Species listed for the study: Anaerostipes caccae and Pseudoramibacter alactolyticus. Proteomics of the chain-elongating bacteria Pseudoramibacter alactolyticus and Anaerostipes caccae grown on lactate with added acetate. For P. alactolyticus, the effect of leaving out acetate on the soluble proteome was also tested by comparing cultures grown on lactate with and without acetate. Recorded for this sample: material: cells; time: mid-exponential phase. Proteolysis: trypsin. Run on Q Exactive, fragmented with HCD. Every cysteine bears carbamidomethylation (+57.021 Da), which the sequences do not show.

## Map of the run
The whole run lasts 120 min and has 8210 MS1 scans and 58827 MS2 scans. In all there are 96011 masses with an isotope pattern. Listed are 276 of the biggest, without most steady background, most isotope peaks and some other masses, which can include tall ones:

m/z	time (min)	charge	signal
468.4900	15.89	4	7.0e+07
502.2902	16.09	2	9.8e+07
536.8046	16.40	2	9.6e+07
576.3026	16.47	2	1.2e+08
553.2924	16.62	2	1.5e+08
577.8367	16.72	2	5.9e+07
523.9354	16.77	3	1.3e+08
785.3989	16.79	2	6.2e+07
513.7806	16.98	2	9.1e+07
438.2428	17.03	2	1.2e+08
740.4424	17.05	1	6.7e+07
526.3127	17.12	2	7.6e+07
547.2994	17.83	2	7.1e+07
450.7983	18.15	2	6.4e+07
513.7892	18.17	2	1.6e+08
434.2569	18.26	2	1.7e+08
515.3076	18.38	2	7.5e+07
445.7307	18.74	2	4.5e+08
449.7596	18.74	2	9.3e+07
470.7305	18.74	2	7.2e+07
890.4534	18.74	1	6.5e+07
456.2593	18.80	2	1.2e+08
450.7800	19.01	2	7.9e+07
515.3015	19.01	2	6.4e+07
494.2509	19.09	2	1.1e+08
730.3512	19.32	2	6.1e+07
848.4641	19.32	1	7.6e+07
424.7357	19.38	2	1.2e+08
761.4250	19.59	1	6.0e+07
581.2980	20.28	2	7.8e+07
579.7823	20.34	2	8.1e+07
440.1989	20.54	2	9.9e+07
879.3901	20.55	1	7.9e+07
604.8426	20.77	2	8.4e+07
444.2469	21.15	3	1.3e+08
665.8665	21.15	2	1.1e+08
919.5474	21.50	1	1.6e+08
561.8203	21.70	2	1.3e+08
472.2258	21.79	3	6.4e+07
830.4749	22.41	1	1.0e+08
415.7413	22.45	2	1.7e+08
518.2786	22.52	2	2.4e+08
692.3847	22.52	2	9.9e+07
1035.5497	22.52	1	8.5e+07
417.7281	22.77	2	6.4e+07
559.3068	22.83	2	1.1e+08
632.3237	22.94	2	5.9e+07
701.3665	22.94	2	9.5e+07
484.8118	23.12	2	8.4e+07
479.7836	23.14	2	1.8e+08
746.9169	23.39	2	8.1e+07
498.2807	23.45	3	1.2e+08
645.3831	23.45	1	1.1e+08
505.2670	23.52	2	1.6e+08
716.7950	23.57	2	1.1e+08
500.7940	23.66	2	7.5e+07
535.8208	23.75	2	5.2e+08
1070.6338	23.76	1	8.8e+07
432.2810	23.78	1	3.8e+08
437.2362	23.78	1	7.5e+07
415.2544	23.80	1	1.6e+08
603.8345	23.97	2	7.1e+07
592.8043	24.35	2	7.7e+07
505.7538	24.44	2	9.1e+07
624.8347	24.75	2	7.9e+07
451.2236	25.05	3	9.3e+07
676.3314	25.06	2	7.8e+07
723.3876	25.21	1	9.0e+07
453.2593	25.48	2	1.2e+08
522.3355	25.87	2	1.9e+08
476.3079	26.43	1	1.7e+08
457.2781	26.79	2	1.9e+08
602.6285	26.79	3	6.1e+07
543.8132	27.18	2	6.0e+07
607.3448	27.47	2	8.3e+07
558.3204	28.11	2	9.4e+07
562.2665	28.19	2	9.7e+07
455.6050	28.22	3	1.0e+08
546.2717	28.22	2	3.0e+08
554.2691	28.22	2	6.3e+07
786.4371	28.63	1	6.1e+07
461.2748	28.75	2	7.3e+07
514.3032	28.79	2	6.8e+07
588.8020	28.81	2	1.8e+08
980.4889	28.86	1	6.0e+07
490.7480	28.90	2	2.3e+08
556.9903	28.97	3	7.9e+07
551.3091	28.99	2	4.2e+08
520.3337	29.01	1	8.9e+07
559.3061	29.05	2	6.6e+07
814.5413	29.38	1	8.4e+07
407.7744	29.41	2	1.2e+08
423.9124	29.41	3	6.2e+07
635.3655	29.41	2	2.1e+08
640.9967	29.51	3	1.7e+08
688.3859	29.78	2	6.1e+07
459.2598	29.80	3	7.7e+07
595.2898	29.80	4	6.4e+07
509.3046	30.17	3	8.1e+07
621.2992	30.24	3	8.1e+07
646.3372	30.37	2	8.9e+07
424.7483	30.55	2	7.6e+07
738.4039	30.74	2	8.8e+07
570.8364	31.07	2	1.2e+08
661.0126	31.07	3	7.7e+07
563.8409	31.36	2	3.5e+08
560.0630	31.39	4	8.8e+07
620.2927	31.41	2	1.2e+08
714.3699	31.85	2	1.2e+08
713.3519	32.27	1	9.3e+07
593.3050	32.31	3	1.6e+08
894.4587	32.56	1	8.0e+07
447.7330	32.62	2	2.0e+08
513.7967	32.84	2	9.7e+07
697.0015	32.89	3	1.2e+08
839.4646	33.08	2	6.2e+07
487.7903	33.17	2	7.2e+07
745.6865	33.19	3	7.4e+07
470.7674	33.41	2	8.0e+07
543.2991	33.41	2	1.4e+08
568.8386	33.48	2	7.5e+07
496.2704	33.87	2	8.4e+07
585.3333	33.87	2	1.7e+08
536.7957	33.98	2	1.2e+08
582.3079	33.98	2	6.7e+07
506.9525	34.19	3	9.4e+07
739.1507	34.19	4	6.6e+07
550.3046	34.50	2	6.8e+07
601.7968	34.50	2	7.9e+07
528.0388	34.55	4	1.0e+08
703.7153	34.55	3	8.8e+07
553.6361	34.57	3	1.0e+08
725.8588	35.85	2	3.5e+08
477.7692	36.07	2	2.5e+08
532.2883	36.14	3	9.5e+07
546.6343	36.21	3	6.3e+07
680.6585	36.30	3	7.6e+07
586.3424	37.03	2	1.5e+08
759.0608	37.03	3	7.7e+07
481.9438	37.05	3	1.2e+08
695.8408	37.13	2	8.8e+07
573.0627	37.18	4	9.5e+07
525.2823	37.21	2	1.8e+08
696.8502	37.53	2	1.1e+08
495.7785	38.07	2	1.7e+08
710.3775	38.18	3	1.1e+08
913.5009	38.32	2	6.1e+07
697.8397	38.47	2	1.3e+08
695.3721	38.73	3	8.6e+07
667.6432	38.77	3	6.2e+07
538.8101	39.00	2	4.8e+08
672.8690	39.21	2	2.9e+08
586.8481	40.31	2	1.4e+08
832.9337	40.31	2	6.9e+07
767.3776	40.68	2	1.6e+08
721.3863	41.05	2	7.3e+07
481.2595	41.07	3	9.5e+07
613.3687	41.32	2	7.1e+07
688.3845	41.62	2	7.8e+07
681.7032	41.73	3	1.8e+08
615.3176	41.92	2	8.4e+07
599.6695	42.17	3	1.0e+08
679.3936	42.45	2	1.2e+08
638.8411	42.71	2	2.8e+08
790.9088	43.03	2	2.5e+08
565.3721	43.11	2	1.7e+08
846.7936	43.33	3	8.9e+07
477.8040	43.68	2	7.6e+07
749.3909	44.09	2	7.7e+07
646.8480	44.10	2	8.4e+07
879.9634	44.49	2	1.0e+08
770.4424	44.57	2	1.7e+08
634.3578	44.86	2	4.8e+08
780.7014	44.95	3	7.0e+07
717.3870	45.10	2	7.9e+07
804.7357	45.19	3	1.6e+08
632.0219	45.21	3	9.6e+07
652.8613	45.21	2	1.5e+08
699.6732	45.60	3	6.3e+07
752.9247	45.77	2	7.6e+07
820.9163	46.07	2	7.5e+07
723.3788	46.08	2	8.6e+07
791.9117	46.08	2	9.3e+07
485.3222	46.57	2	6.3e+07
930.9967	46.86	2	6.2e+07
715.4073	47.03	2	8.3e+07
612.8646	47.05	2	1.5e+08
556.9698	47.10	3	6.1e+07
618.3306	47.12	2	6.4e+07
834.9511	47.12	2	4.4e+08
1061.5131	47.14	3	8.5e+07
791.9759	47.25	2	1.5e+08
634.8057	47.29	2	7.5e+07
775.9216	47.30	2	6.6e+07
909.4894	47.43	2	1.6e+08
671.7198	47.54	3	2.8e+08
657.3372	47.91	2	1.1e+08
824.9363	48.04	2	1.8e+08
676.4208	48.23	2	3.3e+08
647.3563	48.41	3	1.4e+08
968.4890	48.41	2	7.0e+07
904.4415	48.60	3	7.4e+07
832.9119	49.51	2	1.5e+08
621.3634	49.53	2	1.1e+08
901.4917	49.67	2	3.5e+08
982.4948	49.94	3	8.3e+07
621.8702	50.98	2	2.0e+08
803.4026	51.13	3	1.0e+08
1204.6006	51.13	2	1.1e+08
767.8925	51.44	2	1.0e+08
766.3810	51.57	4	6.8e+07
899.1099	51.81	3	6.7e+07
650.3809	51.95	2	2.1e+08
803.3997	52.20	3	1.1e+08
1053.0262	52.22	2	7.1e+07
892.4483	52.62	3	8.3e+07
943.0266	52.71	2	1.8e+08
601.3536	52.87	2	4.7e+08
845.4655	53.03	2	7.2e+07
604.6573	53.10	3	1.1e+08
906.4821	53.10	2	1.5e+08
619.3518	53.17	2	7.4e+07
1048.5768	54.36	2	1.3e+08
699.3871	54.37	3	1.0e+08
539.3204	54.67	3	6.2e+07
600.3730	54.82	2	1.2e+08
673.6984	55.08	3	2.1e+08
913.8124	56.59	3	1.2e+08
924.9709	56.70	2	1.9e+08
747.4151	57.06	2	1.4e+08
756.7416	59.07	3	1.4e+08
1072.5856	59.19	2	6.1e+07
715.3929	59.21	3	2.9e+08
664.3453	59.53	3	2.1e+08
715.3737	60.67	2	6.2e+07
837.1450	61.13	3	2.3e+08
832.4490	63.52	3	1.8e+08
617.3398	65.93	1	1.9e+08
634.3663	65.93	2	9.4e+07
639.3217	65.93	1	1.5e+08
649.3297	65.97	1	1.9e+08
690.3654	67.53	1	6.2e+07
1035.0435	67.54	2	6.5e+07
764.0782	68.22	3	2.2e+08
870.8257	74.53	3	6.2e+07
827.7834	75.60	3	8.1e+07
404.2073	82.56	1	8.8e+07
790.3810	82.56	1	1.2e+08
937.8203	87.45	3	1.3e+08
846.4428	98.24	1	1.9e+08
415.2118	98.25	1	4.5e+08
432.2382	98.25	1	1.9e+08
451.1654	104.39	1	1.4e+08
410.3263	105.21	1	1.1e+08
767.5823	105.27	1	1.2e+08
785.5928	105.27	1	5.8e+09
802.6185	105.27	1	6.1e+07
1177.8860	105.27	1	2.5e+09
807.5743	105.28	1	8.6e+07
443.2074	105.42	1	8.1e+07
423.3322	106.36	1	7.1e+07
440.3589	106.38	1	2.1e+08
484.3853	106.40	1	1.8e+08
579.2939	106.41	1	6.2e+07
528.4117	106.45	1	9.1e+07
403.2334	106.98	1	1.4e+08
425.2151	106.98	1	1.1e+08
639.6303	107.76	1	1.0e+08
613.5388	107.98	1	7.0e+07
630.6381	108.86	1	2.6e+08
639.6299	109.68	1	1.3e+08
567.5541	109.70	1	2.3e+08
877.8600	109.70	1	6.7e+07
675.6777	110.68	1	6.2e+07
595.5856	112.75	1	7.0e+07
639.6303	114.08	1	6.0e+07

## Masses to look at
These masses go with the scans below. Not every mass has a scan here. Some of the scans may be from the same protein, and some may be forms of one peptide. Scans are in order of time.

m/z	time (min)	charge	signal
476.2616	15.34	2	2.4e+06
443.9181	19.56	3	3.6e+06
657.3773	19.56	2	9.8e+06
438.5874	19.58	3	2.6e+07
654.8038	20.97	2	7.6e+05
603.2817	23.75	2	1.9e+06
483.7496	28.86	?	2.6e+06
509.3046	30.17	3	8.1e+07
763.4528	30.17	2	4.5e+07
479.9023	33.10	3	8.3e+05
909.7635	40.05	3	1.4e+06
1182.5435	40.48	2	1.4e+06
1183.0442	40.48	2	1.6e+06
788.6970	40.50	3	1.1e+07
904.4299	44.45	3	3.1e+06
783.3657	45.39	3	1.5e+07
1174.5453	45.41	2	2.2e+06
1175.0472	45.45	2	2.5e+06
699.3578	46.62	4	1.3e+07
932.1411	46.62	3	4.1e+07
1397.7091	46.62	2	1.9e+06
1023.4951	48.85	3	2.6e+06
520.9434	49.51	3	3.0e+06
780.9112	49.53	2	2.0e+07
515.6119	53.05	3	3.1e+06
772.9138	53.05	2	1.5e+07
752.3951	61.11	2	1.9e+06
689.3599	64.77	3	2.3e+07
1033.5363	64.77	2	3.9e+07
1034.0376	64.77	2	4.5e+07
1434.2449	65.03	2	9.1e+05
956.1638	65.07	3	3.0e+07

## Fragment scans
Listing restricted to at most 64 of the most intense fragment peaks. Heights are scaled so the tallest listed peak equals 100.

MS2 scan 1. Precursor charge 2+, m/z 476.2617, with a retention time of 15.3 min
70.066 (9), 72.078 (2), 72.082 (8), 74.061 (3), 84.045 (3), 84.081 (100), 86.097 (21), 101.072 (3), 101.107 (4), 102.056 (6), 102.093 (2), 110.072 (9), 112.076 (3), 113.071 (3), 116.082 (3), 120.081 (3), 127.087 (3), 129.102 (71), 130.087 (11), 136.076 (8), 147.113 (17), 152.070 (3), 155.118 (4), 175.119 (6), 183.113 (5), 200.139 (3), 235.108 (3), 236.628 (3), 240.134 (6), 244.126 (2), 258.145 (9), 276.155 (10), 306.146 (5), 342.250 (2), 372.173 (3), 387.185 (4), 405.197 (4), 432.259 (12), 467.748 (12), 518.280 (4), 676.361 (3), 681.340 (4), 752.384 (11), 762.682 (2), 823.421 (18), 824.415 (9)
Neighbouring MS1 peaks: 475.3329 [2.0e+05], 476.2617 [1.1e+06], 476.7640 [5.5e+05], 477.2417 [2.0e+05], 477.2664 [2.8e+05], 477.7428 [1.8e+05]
Peak identities: {"y1 +K": 147.113, "y2 +E": 276.155, "y3 +E": 405.197, "y4 +L": 518.280, "y5 +Y": 681.340, "y6 +A": 752.384, "y7 +A": 823.421, "b2 +KA": 200.139, "b6": 676.361, "y1-H2O": 129.102, "y1-NH3": 130.087, "y2-H2O": 258.145, "y3-H2O": 387.185, "b2-NH3": 183.113, "a1": 101.107, "precursor-NH3²⁺": 467.748, "int(AAY)": 306.146, "int(LEE)": 372.173, "imm E-H2O": 84.045, "imm K-NH3": 84.081, "imm L/I": 86.097, "imm E": 102.056, "imm Y": 136.076}
Proposed sequence: KAAYLEEK
Probability: 99%

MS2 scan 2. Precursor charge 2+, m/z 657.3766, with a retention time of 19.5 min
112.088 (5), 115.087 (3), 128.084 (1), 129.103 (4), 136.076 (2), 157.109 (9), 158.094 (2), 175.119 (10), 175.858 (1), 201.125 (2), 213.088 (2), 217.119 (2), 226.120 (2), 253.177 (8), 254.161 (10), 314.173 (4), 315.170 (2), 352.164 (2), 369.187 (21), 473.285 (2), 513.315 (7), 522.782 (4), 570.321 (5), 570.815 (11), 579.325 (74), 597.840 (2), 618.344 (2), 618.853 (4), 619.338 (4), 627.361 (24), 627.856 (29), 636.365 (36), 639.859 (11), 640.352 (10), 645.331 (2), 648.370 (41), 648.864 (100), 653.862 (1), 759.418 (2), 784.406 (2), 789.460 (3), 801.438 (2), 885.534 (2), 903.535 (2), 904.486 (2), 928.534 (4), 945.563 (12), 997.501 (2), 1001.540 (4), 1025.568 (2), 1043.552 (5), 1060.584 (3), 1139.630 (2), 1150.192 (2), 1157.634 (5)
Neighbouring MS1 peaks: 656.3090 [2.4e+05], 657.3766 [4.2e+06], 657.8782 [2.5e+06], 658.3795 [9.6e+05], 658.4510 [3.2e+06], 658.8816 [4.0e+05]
Peak identities: {"y1 +R": 175.119, "y4 +PQL": 513.315, "y7 +IYR": 945.563, "y7²⁺": 473.285, "y8 +D": 1060.584, "y9 +P": 1157.634, "y9²⁺": 579.325, "b2 +RP": 254.161, "b3 +D": 369.187, "b5 +IY": 645.331, "b6 +R": 801.438, "b9 +PQL": 1139.630, "b9²⁺": 570.321, "y1-H2O": 157.109, "y1-NH3": 158.094, "y7-NH3": 928.534, "y8-NH3": 1043.552, "y9-NH3²⁺": 570.815, "b3-NH3": 352.164, "b6-NH3": 784.406, "precursor-H2O²⁺": 648.370, "precursor-NH3²⁺": 648.864, "int(PD)": 213.088, "int(PQ)": 226.120, "imm R-NH3": 112.088, "imm Y": 136.076}
Proposed sequence: RPDIYRPQLR
Probability: 99%

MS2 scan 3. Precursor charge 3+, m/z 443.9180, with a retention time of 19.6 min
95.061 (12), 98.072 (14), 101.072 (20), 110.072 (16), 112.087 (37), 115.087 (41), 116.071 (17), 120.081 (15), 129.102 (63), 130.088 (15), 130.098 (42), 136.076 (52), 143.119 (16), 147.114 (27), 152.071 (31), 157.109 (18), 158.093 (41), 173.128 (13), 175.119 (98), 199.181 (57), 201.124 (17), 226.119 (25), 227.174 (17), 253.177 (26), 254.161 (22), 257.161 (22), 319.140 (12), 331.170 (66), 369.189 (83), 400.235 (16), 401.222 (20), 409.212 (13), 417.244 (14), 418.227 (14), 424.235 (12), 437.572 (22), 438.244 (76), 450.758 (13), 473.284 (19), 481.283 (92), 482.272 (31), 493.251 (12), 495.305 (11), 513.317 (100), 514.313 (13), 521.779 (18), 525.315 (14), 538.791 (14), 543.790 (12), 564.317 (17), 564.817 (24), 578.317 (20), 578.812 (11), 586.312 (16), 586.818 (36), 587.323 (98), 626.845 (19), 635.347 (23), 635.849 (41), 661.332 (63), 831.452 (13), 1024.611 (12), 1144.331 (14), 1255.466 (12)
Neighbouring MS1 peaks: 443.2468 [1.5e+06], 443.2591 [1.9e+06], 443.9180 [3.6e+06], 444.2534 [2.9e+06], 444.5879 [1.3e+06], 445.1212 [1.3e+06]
Peak identities: no ion series assigned
Proposed sequence: unassigned

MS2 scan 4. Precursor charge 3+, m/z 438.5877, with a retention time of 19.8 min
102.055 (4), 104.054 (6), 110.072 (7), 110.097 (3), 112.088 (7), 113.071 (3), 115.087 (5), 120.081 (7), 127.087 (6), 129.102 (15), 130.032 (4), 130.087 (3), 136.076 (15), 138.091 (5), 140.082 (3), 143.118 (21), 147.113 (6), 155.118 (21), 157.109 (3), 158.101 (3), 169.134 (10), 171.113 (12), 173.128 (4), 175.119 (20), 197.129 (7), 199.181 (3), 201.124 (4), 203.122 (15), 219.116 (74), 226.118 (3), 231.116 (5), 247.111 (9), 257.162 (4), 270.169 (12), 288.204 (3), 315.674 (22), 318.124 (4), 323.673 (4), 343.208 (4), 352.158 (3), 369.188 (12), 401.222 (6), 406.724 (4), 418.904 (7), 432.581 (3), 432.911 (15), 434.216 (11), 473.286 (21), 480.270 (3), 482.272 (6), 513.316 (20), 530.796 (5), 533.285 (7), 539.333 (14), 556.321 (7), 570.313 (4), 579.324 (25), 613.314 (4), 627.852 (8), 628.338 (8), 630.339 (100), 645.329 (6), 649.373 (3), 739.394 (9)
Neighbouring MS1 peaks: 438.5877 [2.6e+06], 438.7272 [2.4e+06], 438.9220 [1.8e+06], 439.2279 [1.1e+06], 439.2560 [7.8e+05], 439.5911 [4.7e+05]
The same neutral mass as scan 2, in a different charge state and at about the same time. Recurring here: that scan's b3, b5, b9²⁺, y1, y4, y7²⁺ and y9²⁺.
Peak identities: {"y1 +R": 175.119, "y2 +L": 288.204, "y4 +PQ": 513.316, "y4²⁺": 257.162, "y7²⁺ +IYR": 473.286, "y8²⁺ +D": 530.796, "y9²⁺ +P": 579.324, "b3 +RPD": 369.188, "b4 +I": 482.272, "b5 +Y": 645.329, "b6²⁺ +R": 401.222, "b9²⁺ +PQL": 570.313, "y1-H2O": 157.109, "b3-NH3": 352.158, "precursor-H2O³⁺": 432.581, "precursor-NH3³⁺": 432.911, "imm R-NH3": 112.088, "imm Y": 136.076}
Proposed sequence: RPDIYRPQLR
Probability: 99%

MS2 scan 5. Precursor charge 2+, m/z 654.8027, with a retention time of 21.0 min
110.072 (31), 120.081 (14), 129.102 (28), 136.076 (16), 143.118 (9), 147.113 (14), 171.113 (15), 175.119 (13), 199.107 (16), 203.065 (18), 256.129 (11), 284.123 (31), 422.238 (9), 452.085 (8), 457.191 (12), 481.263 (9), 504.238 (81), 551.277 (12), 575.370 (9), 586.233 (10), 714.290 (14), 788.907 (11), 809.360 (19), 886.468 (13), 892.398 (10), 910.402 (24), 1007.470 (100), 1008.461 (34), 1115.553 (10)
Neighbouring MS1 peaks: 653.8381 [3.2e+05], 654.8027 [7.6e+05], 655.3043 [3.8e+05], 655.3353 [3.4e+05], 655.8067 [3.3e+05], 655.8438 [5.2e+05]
Peak identities: {"y1 +K": 147.113, "y3 +QF": 422.238, "y4 +E": 551.277, "y6 +EE": 809.360, "y7 +T": 910.402, "y8 +P": 1007.470, "y8²⁺": 504.238, "b2 +DS": 203.065, "y1-H2O": 129.102, "y7-H2O": 892.398, "b3-H2O": 284.123, "int(PT-CO)": 171.113, "int(PT)": 199.107, "int(PTEE)": 457.191, "int(PTEEE)": 586.233, "int(PTEEEQ)": 714.290, "imm F": 120.081}
Proposed sequence: DSVPTEEEQFK
Probability: 99%

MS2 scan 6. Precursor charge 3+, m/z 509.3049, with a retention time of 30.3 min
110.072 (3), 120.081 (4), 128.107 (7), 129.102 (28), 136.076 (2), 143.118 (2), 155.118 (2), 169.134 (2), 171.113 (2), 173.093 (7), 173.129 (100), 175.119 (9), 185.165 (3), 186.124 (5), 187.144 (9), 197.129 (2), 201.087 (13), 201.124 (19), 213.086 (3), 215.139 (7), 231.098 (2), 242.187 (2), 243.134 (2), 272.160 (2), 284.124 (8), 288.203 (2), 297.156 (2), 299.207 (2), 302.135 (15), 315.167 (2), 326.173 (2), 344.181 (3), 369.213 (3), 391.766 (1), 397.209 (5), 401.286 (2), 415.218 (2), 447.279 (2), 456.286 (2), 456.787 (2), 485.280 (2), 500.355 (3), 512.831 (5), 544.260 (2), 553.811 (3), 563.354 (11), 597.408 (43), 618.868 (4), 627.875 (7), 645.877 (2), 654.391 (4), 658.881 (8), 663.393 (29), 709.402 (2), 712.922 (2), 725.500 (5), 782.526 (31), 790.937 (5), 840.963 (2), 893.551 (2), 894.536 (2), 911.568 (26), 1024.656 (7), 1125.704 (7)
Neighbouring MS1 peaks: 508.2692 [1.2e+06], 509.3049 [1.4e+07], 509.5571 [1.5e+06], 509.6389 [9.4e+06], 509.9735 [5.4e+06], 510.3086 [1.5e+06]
Peak identities: {"y1 +R": 175.119, "y2 +I": 288.203, "y3 +I": 401.286, "y4 +V": 500.355, "y5 +P": 597.408, "y5²⁺": 299.207, "y6 +K": 725.500, "y7 +G": 782.526, "y7²⁺": 391.766, "y8 +E": 911.568, "y8²⁺": 456.286, "y9 +L": 1024.656, "y9²⁺": 512.831, "y10 +T": 1125.704, "y10²⁺": 563.354, "y11²⁺ +E": 627.875, "y12²⁺ +A": 663.393, "y13²⁺ +V": 712.922, "b2 +TV": 201.124, "b3 +A": 272.160, "y8-H2O": 893.551, "y8-NH3": 894.536, "y8-H2O²⁺": 447.279, "y11-H2O²⁺": 618.868, "y12-H2O²⁺": 654.391, "a2": 173.129, "int(VA-CO)": 143.118, "int(PV-CO)": 169.134, "int(VA)": 171.113, "int(AE-CO)": 173.093, "int(GK)": 186.124, "int(TL-CO)": 187.144, "int(PV)": 197.129, "int(AE)": 201.087, "int(ET-H2O)": 213.086, "int(TL)": 215.139, "int(ET)": 231.098, "int(LE)": 243.134, "int(AET-H2O)": 284.124, "int(EGK-H2O)": 297.156, "int(AET)": 302.135, "int(EGK)": 315.167, "int(ETL-H2O)": 326.173, "int(ETL)": 344.181, "int(AETL)": 415.218, "y8²⁺+i": 456.787}
Proposed sequence: TVAETLEGKPVIIR
Probability: 99%

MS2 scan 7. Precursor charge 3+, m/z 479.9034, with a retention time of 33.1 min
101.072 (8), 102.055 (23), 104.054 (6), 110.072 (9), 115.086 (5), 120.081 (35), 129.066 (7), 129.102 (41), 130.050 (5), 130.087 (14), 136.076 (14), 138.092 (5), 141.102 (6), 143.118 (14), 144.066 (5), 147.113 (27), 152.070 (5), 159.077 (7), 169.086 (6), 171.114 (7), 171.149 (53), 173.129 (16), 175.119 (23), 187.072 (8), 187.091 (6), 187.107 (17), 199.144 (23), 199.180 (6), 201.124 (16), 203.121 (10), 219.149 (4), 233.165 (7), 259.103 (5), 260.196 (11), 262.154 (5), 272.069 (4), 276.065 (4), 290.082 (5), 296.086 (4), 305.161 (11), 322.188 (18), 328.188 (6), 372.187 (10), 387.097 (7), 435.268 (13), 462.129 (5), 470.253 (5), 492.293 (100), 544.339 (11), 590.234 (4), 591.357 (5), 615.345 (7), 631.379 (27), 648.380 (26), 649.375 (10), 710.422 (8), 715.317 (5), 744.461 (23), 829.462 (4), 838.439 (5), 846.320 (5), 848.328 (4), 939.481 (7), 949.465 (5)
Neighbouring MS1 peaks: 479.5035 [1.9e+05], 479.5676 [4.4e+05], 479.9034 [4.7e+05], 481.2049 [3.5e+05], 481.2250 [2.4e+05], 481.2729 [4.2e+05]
Peak identities: {"y1 +R": 175.119, "y2 +F": 322.188, "y3 +L": 435.268, "y4 +G": 492.293, "y5 +V": 591.357, "y6 +G": 648.380, "y9 +DGE": 949.465, "b2 +VV": 199.144, "b3 +E": 328.188, "b8": 846.320, "y2-NH3": 305.161, "a2": 171.149, "int(GL-CO)": 143.118, "int(GE-CO)": 159.077, "int(GL)": 171.114, "int(GE)": 187.072, "int(EC-H2O)": 272.069, "int(CD)": 276.065, "int(EC)": 290.082, "int(ECDG)": 462.129, "imm E": 102.055, "imm F": 120.081}
Proposed sequence: VVECDGEGVGLFR with an M+1 precursor
Probability: 99%

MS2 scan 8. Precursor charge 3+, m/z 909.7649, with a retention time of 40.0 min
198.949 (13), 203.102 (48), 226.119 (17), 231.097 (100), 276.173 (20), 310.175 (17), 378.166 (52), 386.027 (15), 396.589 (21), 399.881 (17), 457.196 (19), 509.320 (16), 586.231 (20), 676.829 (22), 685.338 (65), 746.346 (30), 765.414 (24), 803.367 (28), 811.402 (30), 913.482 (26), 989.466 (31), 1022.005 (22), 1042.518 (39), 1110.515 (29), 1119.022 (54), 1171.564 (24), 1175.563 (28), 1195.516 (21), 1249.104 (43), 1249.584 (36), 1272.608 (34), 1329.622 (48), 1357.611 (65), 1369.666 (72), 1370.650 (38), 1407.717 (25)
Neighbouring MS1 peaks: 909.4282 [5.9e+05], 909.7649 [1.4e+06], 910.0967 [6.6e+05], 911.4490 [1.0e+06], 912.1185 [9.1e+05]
Peak identities: {"y2 +YK": 310.175, "y7": 913.482, "y8 +E": 1042.518, "y9 +E": 1171.564, "y10 +T": 1272.608, "y11 +P": 1369.666, "y11²⁺": 685.338, "b2 +TE": 231.097, "b3 +F": 378.166, "b11": 1357.611, "y11-NH3²⁺": 676.829, "a2": 203.102, "a11": 1329.622, "int(FK)": 276.173, "int(PTEE)": 457.196}
Proposed sequence: TEFLFM(+15.99)DRDSVPTEEEQFKAYK with an M+1 precursor
Probability: 90%

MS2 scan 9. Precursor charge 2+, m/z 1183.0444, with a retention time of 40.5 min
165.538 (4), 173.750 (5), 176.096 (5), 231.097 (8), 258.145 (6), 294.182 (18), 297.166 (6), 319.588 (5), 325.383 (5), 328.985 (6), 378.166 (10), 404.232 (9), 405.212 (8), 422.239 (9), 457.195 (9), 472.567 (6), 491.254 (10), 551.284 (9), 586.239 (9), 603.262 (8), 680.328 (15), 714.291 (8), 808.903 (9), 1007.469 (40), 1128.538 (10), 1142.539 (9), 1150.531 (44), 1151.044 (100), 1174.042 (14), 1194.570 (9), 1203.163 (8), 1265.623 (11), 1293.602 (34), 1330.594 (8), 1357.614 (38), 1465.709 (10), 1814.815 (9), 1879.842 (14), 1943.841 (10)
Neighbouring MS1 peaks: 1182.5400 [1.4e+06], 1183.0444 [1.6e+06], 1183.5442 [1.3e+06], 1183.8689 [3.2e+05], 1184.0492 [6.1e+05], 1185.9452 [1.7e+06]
Peak identities: {"y2 +FK": 294.182, "y3 +Q": 422.239, "y4 +E": 551.284, "y5 +E": 680.328, "y8 +PTE": 1007.469, "b2 +TE": 231.097, "b3 +F": 378.166, "b4 +L": 491.254, "b11": 1357.614, "y3-H2O": 404.232, "y3-NH3": 405.212, "precursor-NH3²⁺": 1174.042, "int(PTEE)": 457.195, "int(PTEEE)": 586.239, "int(PTEEEQ)": 714.291}
Proposed sequence: TEFLFM(+15.99)DRDSVPTEEEQFK with an M+1 precursor
Probability: 90%

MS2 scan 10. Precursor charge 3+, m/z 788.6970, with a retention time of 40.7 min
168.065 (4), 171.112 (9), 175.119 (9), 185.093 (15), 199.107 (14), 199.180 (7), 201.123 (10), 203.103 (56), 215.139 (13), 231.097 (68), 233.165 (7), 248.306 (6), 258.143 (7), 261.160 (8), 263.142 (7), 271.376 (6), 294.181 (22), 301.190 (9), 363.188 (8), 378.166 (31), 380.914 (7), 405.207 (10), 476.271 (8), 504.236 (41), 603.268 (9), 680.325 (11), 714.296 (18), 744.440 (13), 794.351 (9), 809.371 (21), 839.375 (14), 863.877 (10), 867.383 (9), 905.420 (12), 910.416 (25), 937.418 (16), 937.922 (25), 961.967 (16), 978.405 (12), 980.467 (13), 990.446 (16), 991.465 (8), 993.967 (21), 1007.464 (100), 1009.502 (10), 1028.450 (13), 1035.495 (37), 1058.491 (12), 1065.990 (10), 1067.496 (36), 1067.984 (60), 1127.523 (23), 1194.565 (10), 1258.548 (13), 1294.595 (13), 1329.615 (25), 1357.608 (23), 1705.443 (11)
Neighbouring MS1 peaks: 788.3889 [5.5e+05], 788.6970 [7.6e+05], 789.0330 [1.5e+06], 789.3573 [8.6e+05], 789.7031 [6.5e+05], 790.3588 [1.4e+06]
Compared with scan 5, the neutral mass is about 1055.48 Da heavier. Recurring here: that scan's y6, y7, y8 and y8²⁺. Moved by the same mass: scan 5's b2 to 1258.548 (b10 here).
Peak identities: {"y2 +FK": 294.181, "y5 +EEQ": 680.325, "y6 +E": 809.371, "y7 +T": 910.416, "y8 +P": 1007.464, "y8²⁺": 504.236, "y14²⁺": 863.877, "y15²⁺ +F": 937.418, "y16²⁺ +L": 993.967, "y17²⁺ +F": 1067.496, "b2 +TE": 231.097, "b3 +F": 378.166, "b10": 1258.548, "b11 +V": 1357.608, "y8-NH3": 990.446, "y15-CH4SO²⁺": 905.420, "y17-CH4SO²⁺": 1035.495, "y17-H2O²⁺": 1058.491, "a2": 203.103, "a11": 1329.615, "int(PT-CO)": 171.112, "int(PT)": 199.107, "int(FL-CO)": 233.165, "int(FL)": 261.160, "int(PTEEEQ)": 714.296, "y15²⁺+i": 937.922}
Proposed sequence: TEFLFM(+15.99)DRDSVPTEEEQFK
Probability: 99%

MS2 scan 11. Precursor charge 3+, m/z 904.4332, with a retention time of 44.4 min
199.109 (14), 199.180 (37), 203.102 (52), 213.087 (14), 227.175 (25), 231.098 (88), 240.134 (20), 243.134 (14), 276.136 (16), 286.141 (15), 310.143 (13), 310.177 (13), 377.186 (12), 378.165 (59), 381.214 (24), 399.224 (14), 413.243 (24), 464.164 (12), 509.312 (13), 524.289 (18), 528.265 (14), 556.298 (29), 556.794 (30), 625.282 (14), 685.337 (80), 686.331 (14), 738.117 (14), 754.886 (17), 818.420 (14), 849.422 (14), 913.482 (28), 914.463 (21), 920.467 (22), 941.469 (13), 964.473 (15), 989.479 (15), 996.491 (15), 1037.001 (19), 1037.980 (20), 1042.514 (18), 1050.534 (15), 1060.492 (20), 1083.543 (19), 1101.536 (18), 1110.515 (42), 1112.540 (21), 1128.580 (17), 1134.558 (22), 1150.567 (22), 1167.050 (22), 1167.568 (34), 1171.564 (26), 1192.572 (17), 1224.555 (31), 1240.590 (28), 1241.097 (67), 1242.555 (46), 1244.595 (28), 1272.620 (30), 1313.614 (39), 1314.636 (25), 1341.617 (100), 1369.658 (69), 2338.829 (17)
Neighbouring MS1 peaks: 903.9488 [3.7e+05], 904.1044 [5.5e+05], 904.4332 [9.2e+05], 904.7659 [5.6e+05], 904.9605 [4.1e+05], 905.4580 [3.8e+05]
Peak identities: {"y2 +YK": 310.177, "y3 +A": 381.214, "y4 +K": 509.312, "y7 +EQF": 913.482, "y8 +E": 1042.514, "y9 +E": 1171.564, "y10 +T": 1272.620, "y11 +P": 1369.658, "y11²⁺": 685.337, "y17²⁺": 1037.001, "y18²⁺ +F": 1110.515, "y19²⁺ +L": 1167.050, "y20²⁺ +F": 1240.590, "b2 +TE": 231.098, "b3 +F": 378.165, "b10": 1242.555, "b11 +V": 1341.617, "b2-H2O": 213.087, "b10-H2O": 1224.555, "a2": 203.102, "a11": 1313.614, "int(PT)": 199.109, "int(QF)": 276.136, "y20²⁺+i": 1241.097}
Proposed sequence: TEFLFMDRDSVPTEEEQFKAYK with an M+1 precursor
Probability: 99%

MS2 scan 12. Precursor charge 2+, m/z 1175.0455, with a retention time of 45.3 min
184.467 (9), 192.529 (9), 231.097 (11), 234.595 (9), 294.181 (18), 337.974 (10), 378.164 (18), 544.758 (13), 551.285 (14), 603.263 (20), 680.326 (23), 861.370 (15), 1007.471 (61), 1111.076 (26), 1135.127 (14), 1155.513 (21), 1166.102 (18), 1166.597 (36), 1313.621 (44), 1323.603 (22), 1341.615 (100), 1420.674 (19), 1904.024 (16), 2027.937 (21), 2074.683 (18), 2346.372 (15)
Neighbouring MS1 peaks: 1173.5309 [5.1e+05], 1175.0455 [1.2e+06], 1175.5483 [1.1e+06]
Peak identities: {"y2 +FK": 294.181, "y4 +EQ": 551.285, "y5 +E": 680.326, "y8 +PTE": 1007.471, "b2 +TE": 231.097, "b3 +F": 378.164, "b9": 1155.513, "b11 +SV": 1341.615, "b11-H2O": 1323.603, "b12-H2O": 1420.674, "a11": 1313.621}
Proposed sequence: TEFLFMDRDSVPTEEEQFK with an M+1 precursor
Probability: 90%

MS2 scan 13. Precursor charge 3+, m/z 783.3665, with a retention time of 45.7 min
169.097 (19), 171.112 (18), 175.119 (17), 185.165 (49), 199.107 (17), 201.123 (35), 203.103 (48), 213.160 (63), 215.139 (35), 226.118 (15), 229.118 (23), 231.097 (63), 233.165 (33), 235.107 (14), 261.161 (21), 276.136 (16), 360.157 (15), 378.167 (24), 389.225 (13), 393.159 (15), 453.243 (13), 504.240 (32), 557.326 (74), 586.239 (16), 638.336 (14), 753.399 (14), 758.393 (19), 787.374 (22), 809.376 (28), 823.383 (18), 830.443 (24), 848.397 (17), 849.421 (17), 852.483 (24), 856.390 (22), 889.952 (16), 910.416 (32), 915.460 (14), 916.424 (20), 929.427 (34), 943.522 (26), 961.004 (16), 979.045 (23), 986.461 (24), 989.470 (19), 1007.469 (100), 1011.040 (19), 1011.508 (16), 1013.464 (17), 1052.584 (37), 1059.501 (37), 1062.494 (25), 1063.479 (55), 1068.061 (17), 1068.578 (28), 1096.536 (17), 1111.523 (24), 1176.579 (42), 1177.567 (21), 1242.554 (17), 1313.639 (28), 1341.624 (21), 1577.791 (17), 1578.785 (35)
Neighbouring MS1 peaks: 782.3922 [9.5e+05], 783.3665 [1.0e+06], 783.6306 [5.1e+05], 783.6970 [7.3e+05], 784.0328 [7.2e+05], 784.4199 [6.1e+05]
Against scan 10, this peptide measures about 15.99 Da lighter. Recurring here: that scan's b2, b3, y6, y7, y8 and y8²⁺. Moved by the same mass, divided by the ion's charge: scan 10's b10 to 1242.554, b11 to 1341.624, y15²⁺ to 929.427, y17²⁺ to 1059.501.
Peak identities: {"y6": 809.376, "y7 +T": 910.416, "y8 +P": 1007.469, "y8²⁺": 504.240, "y15²⁺": 929.427, "y17²⁺ +FL": 1059.501, "b2 +TE": 231.097, "b3 +F": 378.167, "b10": 1242.554, "b11 +V": 1341.624, "y8-H2O": 989.470, "b3-H2O": 360.157, "a2": 203.103, "int(PTEEE)": 586.239}
Proposed sequence: TEFLFMDRDSVPTEEEQFK
Probability: 90%

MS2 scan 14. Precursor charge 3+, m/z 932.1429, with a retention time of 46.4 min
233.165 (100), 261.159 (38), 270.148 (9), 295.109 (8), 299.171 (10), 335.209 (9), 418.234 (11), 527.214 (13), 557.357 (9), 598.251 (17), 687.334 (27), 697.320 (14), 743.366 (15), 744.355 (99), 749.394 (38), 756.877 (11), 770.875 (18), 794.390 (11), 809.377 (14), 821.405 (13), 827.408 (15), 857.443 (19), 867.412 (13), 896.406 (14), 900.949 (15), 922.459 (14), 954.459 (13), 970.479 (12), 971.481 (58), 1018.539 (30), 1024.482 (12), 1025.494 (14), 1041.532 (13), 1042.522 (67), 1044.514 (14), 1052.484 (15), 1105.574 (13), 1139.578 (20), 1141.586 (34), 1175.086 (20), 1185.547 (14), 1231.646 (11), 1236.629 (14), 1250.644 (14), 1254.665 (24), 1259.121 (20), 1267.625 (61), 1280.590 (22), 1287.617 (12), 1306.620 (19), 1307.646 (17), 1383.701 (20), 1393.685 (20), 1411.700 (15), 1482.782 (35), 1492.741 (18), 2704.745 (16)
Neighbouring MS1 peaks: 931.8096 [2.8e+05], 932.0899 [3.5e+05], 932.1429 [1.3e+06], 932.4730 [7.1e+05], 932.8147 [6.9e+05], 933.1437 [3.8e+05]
Peak identities: {"y4": 418.234, "y7 +GPD": 687.334, "y8 +G": 744.355, "y9 +I": 857.443, "y10 +N": 971.481, "y11 +A": 1042.522, "y12 +V": 1141.586, "y13 +L": 1254.665, "y14 +E": 1383.701, "y15 +V": 1482.782, "y23²⁺": 1139.578, "y24²⁺ +A": 1175.086, "y26²⁺ +GQ": 1267.625, "b2 +FI": 261.159, "b14": 1411.700, "b15²⁺ +E": 770.875, "b16²⁺ +L": 827.408, "y10-NH3": 954.459, "y11-NH3": 1025.494, "y26-NH3²⁺": 1259.121, "b14-H2O": 1393.685, "a2": 233.165, "int(IGQ)": 299.171}
Proposed sequence: FIGQASQTADGHVVELVANIGGPDEAAK
Probability: 90%

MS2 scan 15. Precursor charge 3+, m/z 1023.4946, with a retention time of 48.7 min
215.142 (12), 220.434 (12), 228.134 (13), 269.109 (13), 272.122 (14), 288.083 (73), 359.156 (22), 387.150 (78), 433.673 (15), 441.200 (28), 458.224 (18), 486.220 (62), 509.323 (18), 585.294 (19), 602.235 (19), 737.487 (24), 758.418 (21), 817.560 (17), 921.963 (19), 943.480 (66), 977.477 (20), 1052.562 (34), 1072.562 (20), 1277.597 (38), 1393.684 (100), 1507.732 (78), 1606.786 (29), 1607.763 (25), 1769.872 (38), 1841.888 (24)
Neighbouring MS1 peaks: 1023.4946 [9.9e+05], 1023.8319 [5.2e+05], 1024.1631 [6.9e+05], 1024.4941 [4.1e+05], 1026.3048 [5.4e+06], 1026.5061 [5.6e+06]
Peak identities: {"y9": 1052.562, "y12 +PED": 1393.684, "y13 +N": 1507.732, "y14 +V": 1606.786, "y15 +Y": 1769.872, "b3 +DGD": 288.083, "b4 +V": 387.150, "b5 +V": 486.220, "b6 +V": 585.294, "a4": 359.156, "a5": 458.224, "int(GDV)": 272.122}
Proposed sequence: DGDVVVLDGATGEAYVNPEDSVLEDYKAK
Probability: 90%

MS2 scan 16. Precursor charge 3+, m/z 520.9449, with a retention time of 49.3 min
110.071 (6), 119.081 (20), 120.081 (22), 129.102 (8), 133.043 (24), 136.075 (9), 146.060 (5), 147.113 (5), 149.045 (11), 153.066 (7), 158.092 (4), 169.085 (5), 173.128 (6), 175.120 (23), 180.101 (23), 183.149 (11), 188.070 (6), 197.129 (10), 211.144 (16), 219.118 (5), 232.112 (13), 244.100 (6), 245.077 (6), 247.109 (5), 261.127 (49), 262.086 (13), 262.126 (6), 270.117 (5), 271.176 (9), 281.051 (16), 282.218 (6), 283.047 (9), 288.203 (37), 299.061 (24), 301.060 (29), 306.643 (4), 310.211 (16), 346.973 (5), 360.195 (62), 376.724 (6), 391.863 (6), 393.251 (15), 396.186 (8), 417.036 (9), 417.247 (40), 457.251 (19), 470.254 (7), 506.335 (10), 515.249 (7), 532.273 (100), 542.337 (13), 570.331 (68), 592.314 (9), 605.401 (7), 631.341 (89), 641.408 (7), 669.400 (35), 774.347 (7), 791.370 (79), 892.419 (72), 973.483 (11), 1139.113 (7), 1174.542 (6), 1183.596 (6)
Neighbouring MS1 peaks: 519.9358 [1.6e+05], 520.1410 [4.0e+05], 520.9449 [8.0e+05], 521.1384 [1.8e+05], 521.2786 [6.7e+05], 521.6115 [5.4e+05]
Peak identities: {"y1 +R": 175.120, "y2 +L": 288.203, "y3 +E": 417.247, "y4 +D": 532.273, "y5 +V": 631.341, "y6 +C": 791.370, "y6²⁺": 396.186, "y7 +T": 892.419, "b2 +IM(+15.99)": 261.127, "b3 +V": 360.195, "b4 +P": 457.251, "b5 +L": 570.331, "b6 +V": 669.400, "y1-NH3": 158.092, "y2-NH3": 271.176, "y4-NH3": 515.249, "y6-NH3": 774.347, "y8-H2O": 973.483, "y10-H2O²⁺": 592.314, "b2-CH4SO": 197.129, "b4-CH4SO": 393.251, "b5-CH4SO": 506.335, "b6-CH4SO": 605.401, "a5": 542.337, "a6": 641.408, "int(PL-CO)": 183.149, "int(PL)": 211.144, "int(M(+15.99)V-CO)": 219.118, "int(DE)": 245.077, "int(M(+15.99)V)": 247.109, "int(TC)": 262.086, "int(VPL)": 310.211, "imm C(cam)": 133.043}
Proposed sequence: IM(+15.99)VPLVTCVDELR
Probability: 99%

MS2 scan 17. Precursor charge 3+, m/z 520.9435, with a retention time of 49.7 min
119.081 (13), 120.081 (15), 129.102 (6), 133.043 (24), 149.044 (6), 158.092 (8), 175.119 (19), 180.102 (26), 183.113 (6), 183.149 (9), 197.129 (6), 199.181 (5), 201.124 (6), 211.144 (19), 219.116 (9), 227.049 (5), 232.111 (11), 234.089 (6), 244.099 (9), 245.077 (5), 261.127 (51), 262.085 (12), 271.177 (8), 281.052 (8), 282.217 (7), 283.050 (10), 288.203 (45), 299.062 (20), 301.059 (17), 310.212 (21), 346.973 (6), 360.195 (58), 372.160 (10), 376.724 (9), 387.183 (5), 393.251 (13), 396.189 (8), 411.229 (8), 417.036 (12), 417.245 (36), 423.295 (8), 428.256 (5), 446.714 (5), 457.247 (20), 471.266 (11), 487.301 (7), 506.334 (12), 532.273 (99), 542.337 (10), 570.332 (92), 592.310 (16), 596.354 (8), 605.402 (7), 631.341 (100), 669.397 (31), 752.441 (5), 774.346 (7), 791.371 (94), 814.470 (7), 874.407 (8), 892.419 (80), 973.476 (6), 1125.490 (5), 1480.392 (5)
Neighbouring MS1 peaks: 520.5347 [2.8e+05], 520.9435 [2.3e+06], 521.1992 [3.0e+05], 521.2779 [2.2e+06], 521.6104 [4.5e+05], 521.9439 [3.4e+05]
Same precursor as scan 16 and at about the same time. Shared peaks include scan 16's y1, y2, y3, y4, y5, y6, y6²⁺ and y7.
Peak identities: {"y1 +R": 175.119, "y2 +L": 288.203, "y3 +E": 417.245, "y4 +D": 532.273, "y5 +V": 631.341, "y6 +C": 791.371, "y6²⁺": 396.189, "y7 +T": 892.419, "y7²⁺": 446.714, "b2 +IM(+15.99)": 261.127, "b3 +V": 360.195, "b4 +P": 457.247, "b5 +L": 570.332, "b6 +V": 669.397, "y1-NH3": 158.092, "y2-NH3": 271.177, "y6-NH3": 774.346, "y6-H2O²⁺": 387.183, "y7-H2O": 874.407, "y8-H2O": 973.476, "y10-H2O²⁺": 592.310, "b2-CH4SO": 197.129, "b4-CH4SO": 393.251, "b5-CH4SO": 506.334, "b6-CH4SO": 605.402, "b7-H2O": 752.441, "a5": 542.337, "int(VT-H2O)": 183.113, "int(PL-CO)": 183.149, "int(VT)": 201.124, "int(PL)": 211.144, "int(TC-CO)": 234.089, "int(DE)": 245.077, "int(TC)": 262.085, "int(VPL)": 310.212, "imm C(cam)": 133.043}
Proposed sequence: IM(+15.99)VPLVTCVDELR
Probability: 99%

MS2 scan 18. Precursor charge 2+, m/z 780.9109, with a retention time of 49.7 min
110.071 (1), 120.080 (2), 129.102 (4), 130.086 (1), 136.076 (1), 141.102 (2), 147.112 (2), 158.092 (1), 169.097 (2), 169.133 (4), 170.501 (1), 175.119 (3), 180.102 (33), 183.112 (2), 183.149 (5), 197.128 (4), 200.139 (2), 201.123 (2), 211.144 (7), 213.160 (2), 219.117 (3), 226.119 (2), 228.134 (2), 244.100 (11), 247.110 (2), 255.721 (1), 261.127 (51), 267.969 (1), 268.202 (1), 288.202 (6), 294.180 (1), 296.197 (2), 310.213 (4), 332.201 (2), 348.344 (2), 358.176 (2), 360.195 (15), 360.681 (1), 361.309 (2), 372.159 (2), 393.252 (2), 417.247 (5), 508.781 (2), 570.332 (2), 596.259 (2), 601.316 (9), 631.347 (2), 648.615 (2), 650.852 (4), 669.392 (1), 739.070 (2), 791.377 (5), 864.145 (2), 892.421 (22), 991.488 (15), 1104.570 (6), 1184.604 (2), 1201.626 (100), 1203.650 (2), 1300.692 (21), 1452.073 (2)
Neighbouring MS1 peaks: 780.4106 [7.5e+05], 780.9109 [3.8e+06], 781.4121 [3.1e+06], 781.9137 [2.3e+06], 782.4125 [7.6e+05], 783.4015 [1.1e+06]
Same neutral mass as scan 17, at another charge and at about the same time. The peaks in common include that scan's b5, b6, y1, y2, y3, y5, y6 and y7.
Peak identities: {"y1 +R": 175.119, "y2 +L": 288.202, "y3 +E": 417.247, "y5 +VD": 631.347, "y6 +C": 791.377, "y7 +T": 892.421, "y8 +V": 991.488, "y9 +L": 1104.570, "y10 +P": 1201.626, "y10²⁺": 601.316, "y11 +V": 1300.692, "y11²⁺": 650.852, "b2 +IM(+15.99)": 261.127, "b3 +V": 360.195, "b5 +PL": 570.332, "b6 +V": 669.392, "y1-NH3": 158.092, "y10-NH3": 1184.604, "b2-CH4SO": 197.128, "b3-CH4SO": 296.197, "b4-CH4SO": 393.252, "a3": 332.201, "int(VT-H2O)": 183.112, "int(PL-CO)": 183.149, "int(VT)": 201.123, "int(PL)": 211.144, "int(LV)": 213.160, "int(M(+15.99)V-CO)": 219.117, "int(M(+15.99)V)": 247.110, "int(VPL)": 310.213}
Proposed sequence: IM(+15.99)VPLVTCVDELR
Probability: 99%

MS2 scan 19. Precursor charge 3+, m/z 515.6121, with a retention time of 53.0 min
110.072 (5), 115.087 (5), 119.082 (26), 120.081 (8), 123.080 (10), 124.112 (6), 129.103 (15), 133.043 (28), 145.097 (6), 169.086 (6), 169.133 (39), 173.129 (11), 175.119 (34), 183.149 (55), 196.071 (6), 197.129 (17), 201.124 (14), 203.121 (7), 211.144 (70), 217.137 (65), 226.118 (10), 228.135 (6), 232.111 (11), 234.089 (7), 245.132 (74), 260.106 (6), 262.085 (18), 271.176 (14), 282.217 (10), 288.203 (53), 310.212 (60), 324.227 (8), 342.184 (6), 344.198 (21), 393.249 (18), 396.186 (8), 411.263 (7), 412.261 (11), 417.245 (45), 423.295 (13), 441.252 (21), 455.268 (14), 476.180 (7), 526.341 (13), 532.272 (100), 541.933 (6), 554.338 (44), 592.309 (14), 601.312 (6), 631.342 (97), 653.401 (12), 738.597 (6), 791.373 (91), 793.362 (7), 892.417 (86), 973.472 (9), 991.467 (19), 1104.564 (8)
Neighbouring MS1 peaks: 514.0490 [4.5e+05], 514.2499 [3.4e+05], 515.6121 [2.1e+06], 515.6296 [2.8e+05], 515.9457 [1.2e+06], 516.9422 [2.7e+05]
Compared with scan 18, the neutral mass is about 15.99 Da lighter. Shared peaks include that scan's y1, y2, y3, y5, y6, y7, y9 and y10²⁺. Shifted by that mass: that scan's b2 to 245.132, b3 to 344.198, b5 to 554.338, b6 to 653.401.
Peak identities: {"y1 +R": 175.119, "y2 +L": 288.203, "y3 +E": 417.245, "y4 +D": 532.272, "y5 +V": 631.342, "y6 +C": 791.373, "y6²⁺": 396.186, "y7 +T": 892.417, "y9 +LV": 1104.564, "y10²⁺ +P": 601.312, "b2 +IM": 245.132, "b3 +V": 344.198, "b4 +P": 441.252, "b5 +L": 554.338, "b6 +V": 653.401, "y2-NH3": 271.176, "y8-H2O": 973.472, "y10-H2O²⁺": 592.309, "a2": 217.137, "a5": 526.341, "int(VP-CO)": 169.133, "int(VT-CO)": 173.129, "int(PL-CO)": 183.149, "int(VP)": 197.129, "int(VT)": 201.124, "int(PL)": 211.144, "int(CV-CO)": 232.111, "int(TC-CO)": 234.089, "int(CV)": 260.106, "int(TC)": 262.085, "int(VPL)": 310.212, "int(TCVD)": 476.180, "imm C(cam)": 133.043}
Proposed sequence: IMVPLVTCVDELR
Probability: 99%

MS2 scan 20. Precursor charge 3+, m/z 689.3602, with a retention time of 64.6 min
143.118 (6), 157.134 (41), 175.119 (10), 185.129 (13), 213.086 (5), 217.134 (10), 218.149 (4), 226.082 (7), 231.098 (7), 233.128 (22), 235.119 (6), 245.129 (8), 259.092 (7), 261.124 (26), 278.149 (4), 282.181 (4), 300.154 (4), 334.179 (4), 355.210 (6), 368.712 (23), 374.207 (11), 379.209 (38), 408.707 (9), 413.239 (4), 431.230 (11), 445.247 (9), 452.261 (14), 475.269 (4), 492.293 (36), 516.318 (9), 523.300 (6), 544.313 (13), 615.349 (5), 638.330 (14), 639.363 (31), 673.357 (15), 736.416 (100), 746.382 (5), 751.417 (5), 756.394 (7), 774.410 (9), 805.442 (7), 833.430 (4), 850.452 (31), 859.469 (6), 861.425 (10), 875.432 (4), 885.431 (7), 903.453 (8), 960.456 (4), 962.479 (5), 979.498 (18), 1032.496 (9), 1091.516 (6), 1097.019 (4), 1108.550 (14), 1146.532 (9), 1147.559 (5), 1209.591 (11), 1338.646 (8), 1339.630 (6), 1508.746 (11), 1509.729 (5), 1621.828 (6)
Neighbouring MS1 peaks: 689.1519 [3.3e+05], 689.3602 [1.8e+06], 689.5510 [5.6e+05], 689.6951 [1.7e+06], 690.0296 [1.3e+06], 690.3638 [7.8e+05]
Peak identities: {"y1 +R": 175.119, "y3 +GF": 379.209, "y4 +L": 492.293, "y5 +F": 639.363, "y6 +P": 736.416, "y6²⁺": 368.712, "y7 +N": 850.452, "y8 +E": 979.498, "y9 +E": 1108.550, "y10 +T": 1209.591, "y11 +E": 1338.646, "y13 +GL": 1508.746, "y14 +L": 1621.828, "b2 +AL": 185.129, "b3 +P": 282.181, "b4 +Y": 445.247, "b6 +LG": 615.349, "y4-NH3": 475.269, "y7-NH3": 833.430, "y8-NH3": 962.479, "y9-NH3": 1091.516, "a2": 157.134, "int(ET-H2O)": 213.086, "int(PF-CO)": 217.134, "int(ET)": 231.098, "int(PY-CO)": 233.128, "int(PF)": 245.129, "int(EE)": 259.092, "int(PY)": 261.124, "int(GLE)": 300.154, "int(YLG)": 334.179, "int(LPY)": 374.207, "int(LGLE)": 413.239, "int(PYLG)": 431.230, "int(PYLGL)": 544.313, "int(PYLGLE)": 673.357}
Proposed sequence: ALPYLGLETEENPFLGFR
Probability: 99%

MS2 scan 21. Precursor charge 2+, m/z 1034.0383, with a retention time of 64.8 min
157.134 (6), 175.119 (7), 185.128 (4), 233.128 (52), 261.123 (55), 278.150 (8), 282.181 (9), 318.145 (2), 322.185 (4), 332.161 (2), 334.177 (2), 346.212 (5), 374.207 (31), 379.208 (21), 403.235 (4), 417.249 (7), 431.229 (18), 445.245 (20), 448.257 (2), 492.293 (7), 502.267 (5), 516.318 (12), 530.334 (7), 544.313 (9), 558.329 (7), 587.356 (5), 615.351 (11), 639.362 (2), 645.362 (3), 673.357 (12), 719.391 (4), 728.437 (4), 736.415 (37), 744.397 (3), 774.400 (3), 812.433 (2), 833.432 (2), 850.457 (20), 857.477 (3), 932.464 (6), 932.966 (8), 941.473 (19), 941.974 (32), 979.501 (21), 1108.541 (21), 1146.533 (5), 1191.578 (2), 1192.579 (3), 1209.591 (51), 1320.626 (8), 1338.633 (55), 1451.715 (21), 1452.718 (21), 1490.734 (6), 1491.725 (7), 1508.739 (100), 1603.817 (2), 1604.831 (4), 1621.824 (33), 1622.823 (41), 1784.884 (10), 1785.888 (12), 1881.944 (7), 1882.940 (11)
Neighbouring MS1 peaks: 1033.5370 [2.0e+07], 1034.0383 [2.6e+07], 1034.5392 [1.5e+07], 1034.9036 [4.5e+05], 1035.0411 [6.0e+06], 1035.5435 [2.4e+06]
Peak identities: {"y1 +R": 175.119, "y2 +F": 322.185, "y3 +G": 379.208, "y4 +L": 492.293, "y5 +F": 639.362, "y6 +P": 736.415, "y7 +N": 850.457, "y8 +E": 979.501, "y9 +E": 1108.541, "y10 +T": 1209.591, "y11 +E": 1338.633, "y12 +L": 1451.715, "y13 +G": 1508.739, "y14 +L": 1621.824, "y15 +Y": 1784.884, "y16 +P": 1881.944, "y16²⁺": 941.473, "b2 +AL": 185.128, "b3 +P": 282.181, "b4 +Y": 445.245, "b5 +L": 558.329, "b6 +G": 615.351, "b7 +L": 728.437, "b8 +E": 857.477, "y6-NH3": 719.391, "y7-NH3": 833.432, "y10-H2O": 1191.578, "y11-H2O": 1320.626, "y13-H2O": 1490.734, "y13-NH3": 1491.725, "y14-H2O": 1603.817, "y16-H2O²⁺": 932.464, "y16-NH3²⁺": 932.966, "a2": 157.134, "a4": 417.249, "a5": 530.334, "a6": 587.356, "int(PY-CO)": 233.128, "int(PY)": 261.123, "int(YLG)": 334.177, "int(LPY)": 374.207, "int(PYLG)": 431.229, "int(PYLGL)": 544.313, "int(PYLGLE)": 673.357, "y16²⁺+i": 941.974, "y10-H2O+i": 1192.579, "y12+i": 1452.718, "y14-H2O+i": 1604.831, "y14+i": 1622.823, "y15+i": 1785.888, "y16+i": 1882.940}
Proposed sequence: ALPYLGLETEENPFLGFR with an M+1 precursor
Probability: 99%

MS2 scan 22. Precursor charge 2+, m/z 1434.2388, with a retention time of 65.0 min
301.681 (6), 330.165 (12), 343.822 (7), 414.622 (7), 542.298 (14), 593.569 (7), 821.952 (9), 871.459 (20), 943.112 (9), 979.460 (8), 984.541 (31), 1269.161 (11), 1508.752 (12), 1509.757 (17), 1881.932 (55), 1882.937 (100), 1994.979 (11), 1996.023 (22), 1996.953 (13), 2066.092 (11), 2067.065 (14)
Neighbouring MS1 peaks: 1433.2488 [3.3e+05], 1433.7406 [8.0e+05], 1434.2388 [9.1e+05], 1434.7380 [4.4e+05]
Peak identities: {"y16": 1882.937, "y17 +L": 1996.023, "y18 +A": 2067.065, "y23²⁺": 1269.161, "b3 +TLD": 330.165, "b9": 871.459, "b10 +L": 984.541}
Proposed sequence: TLDIGGDKALPYLGLETEEN(+0.98)PFLGFR with an M+1 precursor
Probability: 40%
Competing matches: TLDIGGDKALPYLGLETEENPFLGFR with an M+2 precursor, probability 20%
Deamidation and a 13C precursor both add about 1 Da.

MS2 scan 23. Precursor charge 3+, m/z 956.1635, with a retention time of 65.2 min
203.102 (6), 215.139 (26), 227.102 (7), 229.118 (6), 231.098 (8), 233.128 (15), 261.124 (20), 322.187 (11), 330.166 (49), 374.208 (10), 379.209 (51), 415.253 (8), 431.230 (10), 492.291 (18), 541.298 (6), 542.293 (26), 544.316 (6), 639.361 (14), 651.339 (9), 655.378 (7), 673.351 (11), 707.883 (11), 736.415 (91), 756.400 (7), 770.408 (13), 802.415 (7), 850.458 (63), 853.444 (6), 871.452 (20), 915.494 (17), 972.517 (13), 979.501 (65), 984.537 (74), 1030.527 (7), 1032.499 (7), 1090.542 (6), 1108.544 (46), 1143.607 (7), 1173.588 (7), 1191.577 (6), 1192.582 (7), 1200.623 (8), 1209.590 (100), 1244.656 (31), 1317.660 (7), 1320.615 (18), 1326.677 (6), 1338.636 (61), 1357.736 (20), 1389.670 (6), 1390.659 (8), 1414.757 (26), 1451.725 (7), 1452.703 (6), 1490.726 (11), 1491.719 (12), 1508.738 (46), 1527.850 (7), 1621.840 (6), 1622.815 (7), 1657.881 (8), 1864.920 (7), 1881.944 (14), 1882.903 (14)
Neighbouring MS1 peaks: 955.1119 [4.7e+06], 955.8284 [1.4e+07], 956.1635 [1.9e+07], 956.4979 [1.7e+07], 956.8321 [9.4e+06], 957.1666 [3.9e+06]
Peak identities: {"y2 +FR": 322.187, "y3 +G": 379.209, "y4 +L": 492.291, "y5 +F": 639.361, "y6 +P": 736.415, "y7 +N": 850.458, "y8 +E": 979.501, "y9 +E": 1108.544, "y10 +T": 1209.590, "y11 +E": 1338.636, "y12 +L": 1451.725, "y13 +G": 1508.738, "y16 +PYL": 1881.944, "b2 +TL": 215.139, "b3 +D": 330.166, "b9": 871.452, "b10 +L": 984.537, "b11²⁺ +P": 541.298, "b12 +Y": 1244.656, "b13 +L": 1357.736, "b14 +G": 1414.757, "b14²⁺": 707.883, "b15 +L": 1527.850, "y9-H2O": 1090.542, "y10-H2O": 1191.577, "y11-H2O": 1320.615, "y13-H2O": 1490.726, "y13-NH3": 1491.719, "y14-H2O²⁺": 802.415, "y16-NH3": 1864.920, "y24-NH3²⁺": 1317.660, "b9-H2O": 853.444, "int(ET-CO)": 203.102, "int(LD)": 229.118, "int(ET)": 231.098, "int(PY-CO)": 233.128, "int(PY)": 261.124, "int(LPY)": 374.208, "int(PYLG)": 431.230, "int(PYLGL)": 544.316, "y10-H2O+i": 1192.582}
Proposed sequence: TLDIGGDKALPYLGLETEENPFLGFR with an M+1 precursor
Probability: 99%

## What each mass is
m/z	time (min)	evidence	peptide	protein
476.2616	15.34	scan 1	KAAYLEEK	ptsP
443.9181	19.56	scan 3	not assigned	-
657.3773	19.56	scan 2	RPDIYRPQLR	ptsP
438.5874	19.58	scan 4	RPDIYRPQLR	ptsP
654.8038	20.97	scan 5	DSVPTEEEQFK	ptsP
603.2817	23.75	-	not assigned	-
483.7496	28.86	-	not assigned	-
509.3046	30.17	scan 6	TVAETLEGKPVIIR	ptsP
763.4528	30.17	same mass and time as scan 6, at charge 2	TVAETLEGKPVIIR	ptsP
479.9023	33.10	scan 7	VVECDGEGVGLFR with an M+1 precursor	ptsP
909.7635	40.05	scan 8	TEFLFM(+15.99)DRDSVPTEEEQFKAYK with an M+1 precursor	ptsP
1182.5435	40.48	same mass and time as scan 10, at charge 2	TEFLFM(+15.99)DRDSVPTEEEQFK	ptsP
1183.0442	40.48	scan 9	TEFLFM(+15.99)DRDSVPTEEEQFK with an M+1 precursor	ptsP
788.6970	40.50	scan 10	TEFLFM(+15.99)DRDSVPTEEEQFK	ptsP
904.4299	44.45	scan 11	TEFLFMDRDSVPTEEEQFKAYK with an M+1 precursor	ptsP
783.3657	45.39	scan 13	TEFLFMDRDSVPTEEEQFK	ptsP
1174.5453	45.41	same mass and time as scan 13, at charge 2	TEFLFMDRDSVPTEEEQFK	ptsP
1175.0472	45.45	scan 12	TEFLFMDRDSVPTEEEQFK with an M+1 precursor	ptsP
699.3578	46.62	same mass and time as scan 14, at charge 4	FIGQASQTADGHVVELVANIGGPDEAAK	ptsP
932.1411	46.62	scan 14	FIGQASQTADGHVVELVANIGGPDEAAK	ptsP
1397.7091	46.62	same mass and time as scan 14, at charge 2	FIGQASQTADGHVVELVANIGGPDEAAK	ptsP
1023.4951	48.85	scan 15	DGDVVVLDGATGEAYVNPEDSVLEDYKAK	ptsP
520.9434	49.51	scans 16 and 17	IM(+15.99)VPLVTCVDELR	ptsP
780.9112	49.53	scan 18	IM(+15.99)VPLVTCVDELR	ptsP
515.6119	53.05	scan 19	IMVPLVTCVDELR	ptsP
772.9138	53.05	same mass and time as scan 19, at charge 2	IMVPLVTCVDELR	ptsP
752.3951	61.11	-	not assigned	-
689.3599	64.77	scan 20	ALPYLGLETEENPFLGFR	ptsP
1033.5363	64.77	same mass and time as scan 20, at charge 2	ALPYLGLETEENPFLGFR	ptsP
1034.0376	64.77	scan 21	ALPYLGLETEENPFLGFR with an M+1 precursor	ptsP
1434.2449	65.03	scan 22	TLDIGGDKALPYLGLETEEN(+0.98)PFLGFR with an M+1 precursor (only a guess)	ptsP, if the peptide is right
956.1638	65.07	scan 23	TLDIGGDKALPYLGLETEENPFLGFR with an M+1 precursor	ptsP

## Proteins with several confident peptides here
- Scans 1, 2, 4, 5, 6, 7, 8, 9, 10, 11, 12, 13, 14, 15, 16, 17, 18, 19, 20, 21 and 23: 12 peptides of Phosphoenolpyruvate-protein phosphotransferase (ptsP, B0MJA7, Anaerostipes caccae). These scans cover residues 212-248, 254-356, 364-373 and 386-398 of its 569 residues. Scan 22 may belong here too.